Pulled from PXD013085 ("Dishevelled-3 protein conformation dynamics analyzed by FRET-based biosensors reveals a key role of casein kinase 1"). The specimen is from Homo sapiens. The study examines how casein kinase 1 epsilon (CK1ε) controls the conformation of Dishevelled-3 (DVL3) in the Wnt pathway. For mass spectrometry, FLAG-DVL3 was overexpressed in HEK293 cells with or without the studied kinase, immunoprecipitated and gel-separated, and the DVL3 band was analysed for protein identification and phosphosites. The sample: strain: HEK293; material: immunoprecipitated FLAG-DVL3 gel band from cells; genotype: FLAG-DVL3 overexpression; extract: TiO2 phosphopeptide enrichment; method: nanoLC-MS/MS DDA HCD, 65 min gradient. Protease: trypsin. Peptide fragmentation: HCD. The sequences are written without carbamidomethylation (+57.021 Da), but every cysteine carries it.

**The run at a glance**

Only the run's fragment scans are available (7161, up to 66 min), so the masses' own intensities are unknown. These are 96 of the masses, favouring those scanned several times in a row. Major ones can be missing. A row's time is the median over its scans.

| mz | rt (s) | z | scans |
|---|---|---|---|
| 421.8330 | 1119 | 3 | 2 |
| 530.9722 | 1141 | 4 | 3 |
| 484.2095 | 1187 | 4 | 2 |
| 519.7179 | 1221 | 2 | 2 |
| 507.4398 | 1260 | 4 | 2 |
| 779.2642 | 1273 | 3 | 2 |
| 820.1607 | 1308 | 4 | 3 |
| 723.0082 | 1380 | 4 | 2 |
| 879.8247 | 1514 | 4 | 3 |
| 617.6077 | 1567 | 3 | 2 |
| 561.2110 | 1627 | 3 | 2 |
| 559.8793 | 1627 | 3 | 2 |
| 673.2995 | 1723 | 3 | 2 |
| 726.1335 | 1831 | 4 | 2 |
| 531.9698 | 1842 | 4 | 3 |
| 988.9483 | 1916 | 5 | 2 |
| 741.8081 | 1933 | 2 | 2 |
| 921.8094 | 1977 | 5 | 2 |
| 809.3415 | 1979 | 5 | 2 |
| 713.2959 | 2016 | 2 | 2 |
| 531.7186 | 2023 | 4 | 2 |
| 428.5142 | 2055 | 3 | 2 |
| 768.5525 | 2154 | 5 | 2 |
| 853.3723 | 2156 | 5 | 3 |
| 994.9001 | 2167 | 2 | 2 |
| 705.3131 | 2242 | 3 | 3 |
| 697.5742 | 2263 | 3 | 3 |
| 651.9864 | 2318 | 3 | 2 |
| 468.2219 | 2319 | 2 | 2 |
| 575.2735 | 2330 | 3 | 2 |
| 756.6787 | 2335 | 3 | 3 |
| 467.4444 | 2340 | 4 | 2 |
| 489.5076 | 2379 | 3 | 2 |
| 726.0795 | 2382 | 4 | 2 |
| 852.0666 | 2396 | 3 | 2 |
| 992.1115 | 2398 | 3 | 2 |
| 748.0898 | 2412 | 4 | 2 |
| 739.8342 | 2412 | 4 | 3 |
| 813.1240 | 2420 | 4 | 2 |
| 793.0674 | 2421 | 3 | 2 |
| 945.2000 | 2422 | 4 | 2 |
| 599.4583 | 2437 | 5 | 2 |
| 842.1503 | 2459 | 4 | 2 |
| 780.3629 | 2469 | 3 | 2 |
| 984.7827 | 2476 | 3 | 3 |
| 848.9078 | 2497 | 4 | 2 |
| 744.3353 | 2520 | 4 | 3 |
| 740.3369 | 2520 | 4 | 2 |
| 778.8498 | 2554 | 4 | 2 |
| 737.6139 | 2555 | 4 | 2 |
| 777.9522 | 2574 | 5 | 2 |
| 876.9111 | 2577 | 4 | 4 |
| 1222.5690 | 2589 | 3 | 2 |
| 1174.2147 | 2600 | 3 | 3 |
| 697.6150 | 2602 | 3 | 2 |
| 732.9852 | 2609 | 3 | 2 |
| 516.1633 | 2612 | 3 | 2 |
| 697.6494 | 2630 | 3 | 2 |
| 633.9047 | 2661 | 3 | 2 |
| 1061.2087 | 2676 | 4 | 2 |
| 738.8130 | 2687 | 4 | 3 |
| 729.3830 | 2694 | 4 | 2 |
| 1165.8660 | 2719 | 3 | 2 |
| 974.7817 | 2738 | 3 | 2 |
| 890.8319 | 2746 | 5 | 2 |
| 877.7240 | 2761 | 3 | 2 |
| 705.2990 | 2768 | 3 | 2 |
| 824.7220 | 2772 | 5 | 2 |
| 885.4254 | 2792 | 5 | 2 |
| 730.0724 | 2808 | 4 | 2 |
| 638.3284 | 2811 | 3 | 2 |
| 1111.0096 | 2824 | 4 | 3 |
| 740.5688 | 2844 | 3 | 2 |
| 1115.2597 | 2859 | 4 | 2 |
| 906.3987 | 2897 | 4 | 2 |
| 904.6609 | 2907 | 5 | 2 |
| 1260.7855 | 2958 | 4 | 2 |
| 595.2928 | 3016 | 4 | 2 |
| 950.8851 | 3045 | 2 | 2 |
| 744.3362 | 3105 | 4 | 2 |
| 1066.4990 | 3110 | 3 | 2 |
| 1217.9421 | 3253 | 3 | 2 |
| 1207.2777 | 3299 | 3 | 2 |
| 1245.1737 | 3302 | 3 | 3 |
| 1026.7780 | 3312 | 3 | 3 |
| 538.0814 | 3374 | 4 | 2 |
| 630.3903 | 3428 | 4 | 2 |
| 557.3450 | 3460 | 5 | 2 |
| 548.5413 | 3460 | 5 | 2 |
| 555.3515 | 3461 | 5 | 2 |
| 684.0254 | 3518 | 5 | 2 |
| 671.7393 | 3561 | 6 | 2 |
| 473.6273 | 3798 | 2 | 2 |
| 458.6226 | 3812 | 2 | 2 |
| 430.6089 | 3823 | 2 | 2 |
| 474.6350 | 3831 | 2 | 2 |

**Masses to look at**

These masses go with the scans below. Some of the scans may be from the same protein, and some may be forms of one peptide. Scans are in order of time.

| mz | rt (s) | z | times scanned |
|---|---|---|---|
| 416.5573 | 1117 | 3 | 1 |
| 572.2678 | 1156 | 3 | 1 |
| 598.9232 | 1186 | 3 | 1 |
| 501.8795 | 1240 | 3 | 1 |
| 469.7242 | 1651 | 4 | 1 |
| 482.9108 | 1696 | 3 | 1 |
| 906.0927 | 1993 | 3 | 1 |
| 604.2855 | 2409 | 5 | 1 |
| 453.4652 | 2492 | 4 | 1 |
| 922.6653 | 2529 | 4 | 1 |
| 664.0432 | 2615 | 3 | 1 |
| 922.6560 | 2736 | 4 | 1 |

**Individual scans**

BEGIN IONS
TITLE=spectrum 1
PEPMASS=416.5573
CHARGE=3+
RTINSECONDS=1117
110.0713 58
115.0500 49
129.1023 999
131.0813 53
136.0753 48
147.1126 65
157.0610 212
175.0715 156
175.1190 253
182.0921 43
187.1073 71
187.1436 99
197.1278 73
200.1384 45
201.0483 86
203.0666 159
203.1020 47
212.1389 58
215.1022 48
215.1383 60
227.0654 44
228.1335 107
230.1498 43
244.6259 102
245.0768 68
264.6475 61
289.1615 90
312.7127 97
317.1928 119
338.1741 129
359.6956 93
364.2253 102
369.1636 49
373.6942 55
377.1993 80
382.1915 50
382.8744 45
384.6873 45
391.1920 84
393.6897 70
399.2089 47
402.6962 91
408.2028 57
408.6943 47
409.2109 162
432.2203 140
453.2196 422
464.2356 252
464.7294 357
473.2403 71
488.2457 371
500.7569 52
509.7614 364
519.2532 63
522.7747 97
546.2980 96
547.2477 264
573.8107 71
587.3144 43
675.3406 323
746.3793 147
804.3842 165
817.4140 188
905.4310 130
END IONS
Peptide matches:
1. TKLTEEEKNR	secure, 99%
Source protein: Alpha-S2-casein (CSN1S2, P02663, Bos taurus), a common contaminant
Peaks accounted for:
175.1190  y1
212.1389  b2-H2O
230.1498  b2
264.6475  y4-H2O++
289.1615  y2
338.1741  y5++
382.8744  y9+++
393.6897  y6-H2O++
402.6962  y6++
453.2196  y7++
500.7569  y8-H2O++
509.7614  y8++
546.2980  y4
573.8107  y9++
675.3406  y5
804.3842  y6
905.4310  y7

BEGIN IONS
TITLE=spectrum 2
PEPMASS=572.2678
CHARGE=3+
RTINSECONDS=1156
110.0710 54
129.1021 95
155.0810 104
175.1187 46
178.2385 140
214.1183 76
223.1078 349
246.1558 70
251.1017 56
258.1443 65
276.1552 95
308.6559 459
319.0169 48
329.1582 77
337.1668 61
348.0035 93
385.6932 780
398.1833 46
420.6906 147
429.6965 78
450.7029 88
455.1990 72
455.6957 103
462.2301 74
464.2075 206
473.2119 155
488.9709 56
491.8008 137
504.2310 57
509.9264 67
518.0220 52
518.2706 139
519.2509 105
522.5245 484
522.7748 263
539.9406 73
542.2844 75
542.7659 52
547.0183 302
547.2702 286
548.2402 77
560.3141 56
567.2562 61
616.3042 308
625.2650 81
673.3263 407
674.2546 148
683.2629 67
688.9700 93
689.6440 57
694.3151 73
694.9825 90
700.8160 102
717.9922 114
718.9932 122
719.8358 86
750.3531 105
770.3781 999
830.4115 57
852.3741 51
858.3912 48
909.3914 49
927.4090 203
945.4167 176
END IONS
Peptide matches:
1. GPHHLDNSSPGPGSEAR	secure, 99%
Source protein: Ataxin-2-like protein (ATXN2L, Q8WWM7)
Peaks accounted for:
110.0710  imm H
155.0810  b2
175.1187  y1
223.1078  y4-NH3++
246.1558  y2
308.6559  y6++
329.1582  b6++
337.1668  y7++
385.6932  y8++
420.6906  b8-H2O++
429.6965  b8++
462.2301  y4
464.2075  b9-H2O++
473.2119  b9++
519.2509  y5
542.2844  b5
616.3042  y6
673.3263  y7
770.3781  y8
858.3912  b8
927.4090  b9-H2O
945.4167  b9

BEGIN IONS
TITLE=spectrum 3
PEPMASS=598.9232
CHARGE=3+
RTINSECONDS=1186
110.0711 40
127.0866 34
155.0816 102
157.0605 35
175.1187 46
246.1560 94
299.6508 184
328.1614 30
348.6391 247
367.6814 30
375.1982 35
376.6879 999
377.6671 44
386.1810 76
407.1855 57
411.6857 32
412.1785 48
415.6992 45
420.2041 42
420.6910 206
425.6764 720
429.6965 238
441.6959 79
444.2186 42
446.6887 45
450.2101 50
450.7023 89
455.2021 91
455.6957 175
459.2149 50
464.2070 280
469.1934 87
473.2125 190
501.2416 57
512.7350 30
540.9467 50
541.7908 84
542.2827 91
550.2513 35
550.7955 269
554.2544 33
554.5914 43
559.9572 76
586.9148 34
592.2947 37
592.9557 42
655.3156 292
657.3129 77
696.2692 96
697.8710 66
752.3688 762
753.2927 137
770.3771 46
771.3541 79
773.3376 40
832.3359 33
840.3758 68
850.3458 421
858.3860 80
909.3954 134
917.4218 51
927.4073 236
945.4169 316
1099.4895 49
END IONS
Relative to scan 2, the neutral mass is about 79.97 Da heavier. Recurring here: scan 2's b2, b5, b8, b8++, b9, b9++, y1 and y2. Shifted by that mass, divided by the ion's charge: scan 2's y6 to 696.2692, y6++ to 348.6391, y7 to 753.2927, y8 to 850.3458, y8++ to 425.6764.
Peptide matches:
1. GPHHLDNSSPGPGS(+79.97)EAR	secure, 99%
Source protein: Ataxin-2-like protein (ATXN2L, Q8WWM7)
Peaks accounted for:
110.0711  imm H
127.0866  a2
155.0816  b2
175.1187  y1
246.1560  y2
299.6508  y6-H3PO4++
328.1614  y7-H3PO4++
348.6391  y6++
375.1982  y3
376.6879  y8-H3PO4++
377.6671  b7-NH3++
386.1810  b7++
420.2041  y9-H3PO4++
420.6910  b8-H2O++
425.6764  y8++
429.6965  b8++
444.2186  y4-H3PO4
464.2070  b9-H2O++
469.1934  y9++
473.2125  b9++
501.2416  y5-H3PO4
512.7350  b10-H2O++
542.2827  b5
550.2513  b11++
655.3156  y7-H3PO4
657.3129  b6
696.2692  y6
752.3688  y8-H3PO4
753.2927  y7
771.3541  b7
832.3359  y8-H2O
840.3758  b8-H2O
850.3458  y8
858.3860  b8
917.4218  a9
927.4073  b9-H2O
945.4169  b9
1099.4895  b11

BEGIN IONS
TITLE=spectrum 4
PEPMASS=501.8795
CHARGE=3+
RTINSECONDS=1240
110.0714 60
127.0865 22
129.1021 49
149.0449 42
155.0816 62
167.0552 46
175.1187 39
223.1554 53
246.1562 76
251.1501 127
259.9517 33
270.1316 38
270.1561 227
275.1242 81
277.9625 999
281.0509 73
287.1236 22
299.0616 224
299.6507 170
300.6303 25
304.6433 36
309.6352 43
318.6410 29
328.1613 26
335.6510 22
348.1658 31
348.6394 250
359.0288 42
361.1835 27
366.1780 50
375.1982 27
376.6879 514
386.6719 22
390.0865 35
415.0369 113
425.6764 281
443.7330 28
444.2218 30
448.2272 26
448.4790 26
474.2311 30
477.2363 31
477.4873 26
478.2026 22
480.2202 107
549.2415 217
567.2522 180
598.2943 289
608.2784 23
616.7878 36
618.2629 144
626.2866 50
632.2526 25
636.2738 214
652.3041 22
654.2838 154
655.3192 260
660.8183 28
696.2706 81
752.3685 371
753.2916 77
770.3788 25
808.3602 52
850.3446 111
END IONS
Relative to scan 3, this peptide measures about 291.13 Da lighter. The peaks in common include scan 3's y1, y2, y3, y6, y6++, y7, y8 and y8++. Moved by the same mass: that scan's b5 to 251.1501 (b2 here), b6 to 366.1780 (b3 here), b7 to 480.2202 (b4 here), b8 to 567.2522 (b5 here), b9 to 654.2838 (b6 here).
Peptide matches:
1. HLDNSSPGPGS(+79.97)EAR	secure, 99%
Source protein: Ataxin-2-like protein (ATXN2L, Q8WWM7)
Peaks accounted for:
110.0714  imm H
127.0865  int. PG-CO
155.0816  int. PG
175.1187  y1
223.1554  a2
246.1562  y2
251.1501  b2
275.1242  b5-H2O++
299.6507  y6-H3PO4++
318.6410  b6-H2O++
328.1613  y7-H3PO4++
348.1658  b3-H2O
348.6394  y6++
366.1780  b3
375.1982  y3
376.6879  y8-H3PO4++
425.6764  y8++
444.2218  y4-H3PO4
480.2202  b4
549.2415  b5-H2O
567.2522  b5
598.2943  y6-H3PO4
626.2866  a6
636.2738  b6-H2O
654.2838  b6
655.3192  y7-H3PO4
696.2706  y6
752.3685  y8-H3PO4
753.2916  y7
808.3602  b8
850.3446  y8

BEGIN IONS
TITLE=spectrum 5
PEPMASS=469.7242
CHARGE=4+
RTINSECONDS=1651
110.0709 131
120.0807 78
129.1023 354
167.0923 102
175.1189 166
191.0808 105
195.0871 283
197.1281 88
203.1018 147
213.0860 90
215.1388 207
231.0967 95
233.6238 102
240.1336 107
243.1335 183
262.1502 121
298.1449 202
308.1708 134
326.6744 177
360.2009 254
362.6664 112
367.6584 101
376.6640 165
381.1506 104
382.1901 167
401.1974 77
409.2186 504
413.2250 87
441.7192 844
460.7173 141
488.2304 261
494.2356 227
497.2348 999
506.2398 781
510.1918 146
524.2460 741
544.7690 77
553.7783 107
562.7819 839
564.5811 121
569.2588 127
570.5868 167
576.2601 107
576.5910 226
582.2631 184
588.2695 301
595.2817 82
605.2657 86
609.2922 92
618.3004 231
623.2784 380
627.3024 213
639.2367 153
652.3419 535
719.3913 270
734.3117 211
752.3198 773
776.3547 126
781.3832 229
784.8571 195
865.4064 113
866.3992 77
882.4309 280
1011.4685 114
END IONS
Peptide matches:
1. LGHGEEELETEKDFSR	secure, 99%
Source protein: RNA helicase aquarius (AQR, O60306)
Peaks accounted for:
110.0709  imm H
120.0807  imm F
167.0923  int. GH-CO
175.1189  y1
195.0871  int. GH
203.1018  int. ET-CO
213.0860  int. ET-H2O
215.1388  int. EL-CO
231.0967  int. ET
243.1335  int. EL
262.1502  y2
308.1708  b3
326.6744  y5++
367.6584  b7-H2O++
376.6640  b7++
381.1506  int. GHGE
382.1901  y6-H2O++
409.2186  y3
441.7192  y7++
494.2356  b5
497.2348  y8-H2O++
506.2398  y8++
524.2460  y4
553.7783  y9-H2O++
562.7819  y9++
569.2588  y14+++
588.2695  y15+++
595.2817  a6
605.2657  b6-H2O
618.3004  y10-H2O++
623.2784  b6
627.3024  y10++
652.3419  y5
734.3117  b7-H2O
752.3198  b7
781.3832  y6
784.8571  y13++
865.4064  b8
882.4309  y7
1011.4685  y8

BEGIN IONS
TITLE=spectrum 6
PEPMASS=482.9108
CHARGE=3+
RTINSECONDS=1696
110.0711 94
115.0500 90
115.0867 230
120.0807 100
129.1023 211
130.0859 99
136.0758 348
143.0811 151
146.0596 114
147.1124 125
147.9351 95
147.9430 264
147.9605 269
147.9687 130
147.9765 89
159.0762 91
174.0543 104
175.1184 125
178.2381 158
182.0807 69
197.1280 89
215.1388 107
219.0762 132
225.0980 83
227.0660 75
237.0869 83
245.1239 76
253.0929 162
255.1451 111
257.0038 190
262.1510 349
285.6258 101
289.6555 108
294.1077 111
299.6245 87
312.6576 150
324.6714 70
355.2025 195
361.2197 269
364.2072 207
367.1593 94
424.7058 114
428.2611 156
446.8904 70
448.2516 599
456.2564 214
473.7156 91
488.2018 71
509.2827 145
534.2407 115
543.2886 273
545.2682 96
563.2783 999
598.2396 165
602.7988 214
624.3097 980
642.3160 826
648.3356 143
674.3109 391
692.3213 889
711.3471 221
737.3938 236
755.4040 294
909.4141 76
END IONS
Peptide matches:
1. EIRQDIEDSVSR	secure, 99%
Source protein: RNA helicase aquarius (AQR, O60306)
Peaks accounted for:
175.1184  y1
215.1388  a2
245.1239  y2-NH3
255.1451  b4-H2O++
262.1510  y2
312.6576  b5-H2O++
361.2197  y3
448.2516  y4
509.2827  b4-H2O
545.2682  y5-H2O
563.2783  y5
602.7988  y10++
624.3097  b5-H2O
642.3160  b5
674.3109  y6-H2O
692.3213  y6
737.3938  b6-H2O
755.4040  b6

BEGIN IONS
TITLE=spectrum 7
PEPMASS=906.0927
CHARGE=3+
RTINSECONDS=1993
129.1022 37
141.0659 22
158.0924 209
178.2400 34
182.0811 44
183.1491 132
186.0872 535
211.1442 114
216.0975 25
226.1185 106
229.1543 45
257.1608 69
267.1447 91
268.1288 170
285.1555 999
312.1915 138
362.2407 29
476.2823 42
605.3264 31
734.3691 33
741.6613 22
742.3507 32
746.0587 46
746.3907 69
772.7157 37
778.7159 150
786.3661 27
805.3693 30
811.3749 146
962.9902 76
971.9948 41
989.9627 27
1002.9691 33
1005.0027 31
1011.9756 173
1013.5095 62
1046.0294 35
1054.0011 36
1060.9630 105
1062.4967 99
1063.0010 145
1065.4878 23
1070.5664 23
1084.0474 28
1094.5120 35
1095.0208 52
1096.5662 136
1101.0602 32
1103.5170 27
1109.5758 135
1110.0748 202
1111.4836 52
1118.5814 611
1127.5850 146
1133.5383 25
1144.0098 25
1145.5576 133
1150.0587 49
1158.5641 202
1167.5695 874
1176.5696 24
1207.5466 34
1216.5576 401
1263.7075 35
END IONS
Peptide matches:
1. NAVPITPTLNREQLS(+79.97)TS(+79.97)EENSKK	outside chance, 15%
2. NAVPITPTLNREQLS(+79.97)T(+79.97)SEENSKK	outside chance, 15%
3. NAVPITPTLNREQLST(+79.97)S(+79.97)EENSKK	outside chance, 10%
4. NAVPITPT(+79.97)LNREQLS(+79.97)TSEENSKK	outside chance, 10%
Localization is not certain.
Source protein: Alpha-S2-casein (CSN1S2, P02663, Bos taurus), a common contaminant, if the peptide is right
Peaks accounted for (top candidate):
129.1022  y1-H2O
158.0924  a2
183.1491  int. PI-CO
186.0872  b2
211.1442  int. PI
257.1608  a3
267.1447  b3-H2O
268.1288  b3-NH3
285.1555  b3
312.1915  int. PIT
362.2407  y3
476.2823  y4
605.3264  y5
734.3691  y6
811.3749  y20+++
1011.9756  y17-H3PO4++
1060.9630  y17++
1062.4967  y18-H3PO4++
1063.0010  y18-H3PO4++ iso1
1111.4836  y18++
1167.5695  y20-H3PO4++
1207.5466  y20-H2O++
1216.5576  y20++

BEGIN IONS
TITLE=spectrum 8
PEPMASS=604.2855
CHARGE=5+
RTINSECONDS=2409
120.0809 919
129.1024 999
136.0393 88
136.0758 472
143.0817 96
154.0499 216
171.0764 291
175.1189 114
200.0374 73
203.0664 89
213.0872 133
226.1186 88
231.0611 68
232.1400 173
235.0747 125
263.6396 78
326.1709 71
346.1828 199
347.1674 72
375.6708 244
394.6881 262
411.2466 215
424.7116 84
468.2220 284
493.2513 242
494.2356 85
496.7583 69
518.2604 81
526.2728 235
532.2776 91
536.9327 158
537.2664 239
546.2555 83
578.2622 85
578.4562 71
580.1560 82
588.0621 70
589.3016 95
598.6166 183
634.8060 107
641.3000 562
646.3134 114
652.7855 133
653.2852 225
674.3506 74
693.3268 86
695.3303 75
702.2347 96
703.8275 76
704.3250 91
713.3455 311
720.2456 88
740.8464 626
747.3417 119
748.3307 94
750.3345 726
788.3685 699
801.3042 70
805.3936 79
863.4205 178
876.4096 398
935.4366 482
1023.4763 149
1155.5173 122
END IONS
Peptide matches:
1. SM(+15.99)DQDFGVVKEEISDDNARLPCFNGR isolated at M+2	probable, 85%
Source protein: Segment polarity protein dishevelled homolog DVL-2 (DVL2, O14641)
Peaks accounted for:
120.0809  imm F
171.0764  b2-CH4SO
175.1189  y1
232.1400  y2
235.0747  b2
346.1828  y3
375.6708  y6++
493.2513  y4
537.2664  y9-NH3++
653.2852  y5
750.3345  y6
788.3685  b21+++
863.4205  y7

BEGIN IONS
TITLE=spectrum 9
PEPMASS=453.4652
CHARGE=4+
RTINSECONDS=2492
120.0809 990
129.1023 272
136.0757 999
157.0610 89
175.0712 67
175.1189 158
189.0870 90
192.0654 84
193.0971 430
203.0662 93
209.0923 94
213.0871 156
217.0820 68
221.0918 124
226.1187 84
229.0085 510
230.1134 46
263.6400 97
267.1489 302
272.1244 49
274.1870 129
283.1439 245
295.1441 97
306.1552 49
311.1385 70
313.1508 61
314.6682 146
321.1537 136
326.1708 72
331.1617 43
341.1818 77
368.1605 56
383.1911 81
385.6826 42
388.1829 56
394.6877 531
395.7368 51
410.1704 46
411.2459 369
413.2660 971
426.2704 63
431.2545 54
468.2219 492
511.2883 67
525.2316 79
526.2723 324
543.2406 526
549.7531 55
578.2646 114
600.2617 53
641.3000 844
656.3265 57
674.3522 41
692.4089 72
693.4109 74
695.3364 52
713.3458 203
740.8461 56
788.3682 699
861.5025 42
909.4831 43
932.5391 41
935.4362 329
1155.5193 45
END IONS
Peptide matches: no confident match

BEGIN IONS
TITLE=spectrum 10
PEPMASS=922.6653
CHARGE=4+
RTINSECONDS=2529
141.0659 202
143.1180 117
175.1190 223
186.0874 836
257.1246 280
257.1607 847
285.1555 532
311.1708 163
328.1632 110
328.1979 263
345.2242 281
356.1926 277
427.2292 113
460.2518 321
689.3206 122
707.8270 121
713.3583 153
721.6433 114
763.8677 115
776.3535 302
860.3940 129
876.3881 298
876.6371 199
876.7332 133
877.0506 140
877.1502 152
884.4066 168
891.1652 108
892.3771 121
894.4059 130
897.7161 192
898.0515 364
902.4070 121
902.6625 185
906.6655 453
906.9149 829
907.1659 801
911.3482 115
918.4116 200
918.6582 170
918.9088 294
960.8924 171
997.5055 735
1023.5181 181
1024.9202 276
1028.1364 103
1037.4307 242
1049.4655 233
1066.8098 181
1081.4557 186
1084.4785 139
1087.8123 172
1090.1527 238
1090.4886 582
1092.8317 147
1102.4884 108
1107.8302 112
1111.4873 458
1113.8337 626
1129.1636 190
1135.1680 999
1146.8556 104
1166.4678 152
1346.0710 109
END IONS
Peptide matches:
1. GGAVAADGRIEPGDM(+15.99)LLQVNDVNFENMS(+79.97)NDDAVR isolated at M+2	uncertain, 60%
2. GGAVAADGRIEP(+15.99)GDMLLQVNDVNFENMS(+79.97)NDDAVR isolated at M+2	outside chance, 15%
3. GGAVAADGRIEPGDMLLQVNDVNFENM(+15.99)S(+79.97)NDDAVR isolated at M+2	outside chance, 15%
Localization is not certain.
Source protein: Segment polarity protein dishevelled homolog DVL-1 (DVL1, O14640) (or a close relative)
Peaks accounted for (top candidate):
175.1190  y1
186.0874  b3
257.1607  y2-NH3
285.1555  b4
328.1979  y3-NH3
345.2242  y3
356.1926  b5
427.2292  b6
460.2518  y4
689.3206  y6
763.8677  b16++
997.5055  b11

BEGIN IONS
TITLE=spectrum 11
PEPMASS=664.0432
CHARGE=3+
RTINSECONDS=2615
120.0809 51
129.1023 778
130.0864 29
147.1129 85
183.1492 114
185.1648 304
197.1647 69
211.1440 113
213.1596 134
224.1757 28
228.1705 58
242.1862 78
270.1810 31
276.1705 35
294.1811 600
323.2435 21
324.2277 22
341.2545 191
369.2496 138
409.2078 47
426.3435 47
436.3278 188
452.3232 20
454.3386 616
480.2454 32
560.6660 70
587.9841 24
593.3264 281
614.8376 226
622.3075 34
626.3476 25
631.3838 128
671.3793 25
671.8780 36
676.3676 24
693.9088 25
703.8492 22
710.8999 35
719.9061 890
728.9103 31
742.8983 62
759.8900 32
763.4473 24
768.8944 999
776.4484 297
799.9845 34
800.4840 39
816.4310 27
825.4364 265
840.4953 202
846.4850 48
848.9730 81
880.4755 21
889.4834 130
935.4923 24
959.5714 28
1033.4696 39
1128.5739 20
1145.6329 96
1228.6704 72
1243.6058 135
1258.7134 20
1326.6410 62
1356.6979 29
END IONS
Peptide matches:
1. KLPRTFCQ(+0.98)LILDPIFK	uncertain, 45%
Source protein: Elongation factor 2 (EEF2, P13639), if the peptide is right
Peaks accounted for:
120.0809  imm F
129.1023  y1-H2O
130.0864  y1-NH3
147.1129  y1
224.1757  b2-H2O
242.1862  b2
276.1705  y2-H2O
294.1811  y2
848.9730  b14++
1128.5739  b9-NH3
1258.7134  b10

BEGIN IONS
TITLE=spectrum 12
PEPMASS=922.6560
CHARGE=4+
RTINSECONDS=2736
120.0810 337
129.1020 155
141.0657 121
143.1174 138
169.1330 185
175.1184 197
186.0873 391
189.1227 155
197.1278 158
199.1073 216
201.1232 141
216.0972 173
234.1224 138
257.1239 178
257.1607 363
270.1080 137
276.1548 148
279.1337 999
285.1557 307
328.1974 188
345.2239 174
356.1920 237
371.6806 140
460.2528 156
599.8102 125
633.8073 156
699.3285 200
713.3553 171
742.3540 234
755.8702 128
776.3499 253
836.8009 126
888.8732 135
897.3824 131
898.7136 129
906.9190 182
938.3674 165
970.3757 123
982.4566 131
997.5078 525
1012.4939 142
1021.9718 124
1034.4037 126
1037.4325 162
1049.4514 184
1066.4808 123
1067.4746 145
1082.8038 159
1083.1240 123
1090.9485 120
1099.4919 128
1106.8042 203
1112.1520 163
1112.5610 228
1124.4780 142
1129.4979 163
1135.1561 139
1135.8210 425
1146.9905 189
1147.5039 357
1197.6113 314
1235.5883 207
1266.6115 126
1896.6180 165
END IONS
Peptide matches:
1. GGAVAADGRIEPGDMLLQVNDVN(+0.98)FENM(+15.99)S(+79.97)NDDAVR isolated at M+1	outside chance, 25%
2. GGAVAADGRIEPGDMLLQVN(+0.98)DVNFENM(+15.99)S(+79.97)NDDAVR isolated at M+1	outside chance, 25%
3. GGAVAADGRIEPGDMLLQVNDVNFEN(+0.98)M(+15.99)S(+79.97)NDDAVR isolated at M+1	outside chance, 15%
4. GGAVAADGRIEPGDMLLQVNDVNFENM(+15.99)S(+79.97)N(+0.98)DDAVR isolated at M+1	outside chance, 15%
Source protein: Segment polarity protein dishevelled homolog DVL-1 (DVL1, O14640) (or a close relative), if the peptide is right
Peaks accounted for (top candidate):
120.0810  imm F
175.1184  y1
186.0873  b3
257.1607  y2-NH3
270.1080  int. PGD
279.1337  y5-H2O++
285.1557  b4
328.1974  y3-NH3
345.2239  y3
356.1920  b5
460.2528  y4
633.8073  b14++
699.3285  b15++
755.8702  b16++
997.5078  b11
1266.6115  b14

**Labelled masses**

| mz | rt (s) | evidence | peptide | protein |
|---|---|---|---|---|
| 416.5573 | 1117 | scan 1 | TKLTEEEKNR | CSN1S2 of Bos taurus, a contaminant |
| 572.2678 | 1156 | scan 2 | GPHHLDNSSPGPGSEAR | ATXN2L |
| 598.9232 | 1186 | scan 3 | GPHHLDNSSPGPGS(+79.97)EAR | ATXN2L |
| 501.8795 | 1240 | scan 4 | HLDNSSPGPGS(+79.97)EAR | ATXN2L |
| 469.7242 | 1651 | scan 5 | LGHGEEELETEKDFSR | AQR |
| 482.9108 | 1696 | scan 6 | EIRQDIEDSVSR | AQR |
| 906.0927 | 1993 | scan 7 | NAVPITPTLNREQLS(+79.97)TS(+79.97)EENSKK (only a guess) | CSN1S2 of Bos taurus, a contaminant, if the peptide is right |
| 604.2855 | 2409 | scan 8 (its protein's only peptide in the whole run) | SM(+15.99)DQDFGVVKEEISDDNARLPCFNGR isolated at M+2 | DVL2 (rests on one peptide) |
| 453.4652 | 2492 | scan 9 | unknown | - |
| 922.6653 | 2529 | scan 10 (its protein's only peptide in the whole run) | GGAVAADGRIEPGDM(+15.99)LLQVNDVNFENMS(+79.97)NDDAVR isolated at M+2 (site uncertain) | DVL1 (or a close relative) (rests on one peptide) |
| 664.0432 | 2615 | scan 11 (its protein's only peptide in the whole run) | KLPRTFCQ(+0.98)LILDPIFK (only a guess) | EEF2, if the peptide is right (rests on one peptide) |
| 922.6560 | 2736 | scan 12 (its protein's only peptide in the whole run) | GGAVAADGRIEPGDMLLQVNDVN(+0.98)FENM(+15.99)S(+79.97)NDDAVR isolated at M+1 (only a guess) | DVL1 (or a close relative), if the peptide is right (rests on one peptide) |

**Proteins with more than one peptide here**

- Scans 2, 3 and 4: 2 peptides of Ataxin-2-like protein (ATXN2L, Q8WWM7). These scans cover residues 383-399 of its 1075 residues.
- Scans 5 and 6: 2 peptides of RNA helicase aquarius (AQR, O60306). These scans cover residues 480-491 and 879-894 of its 1485 residues.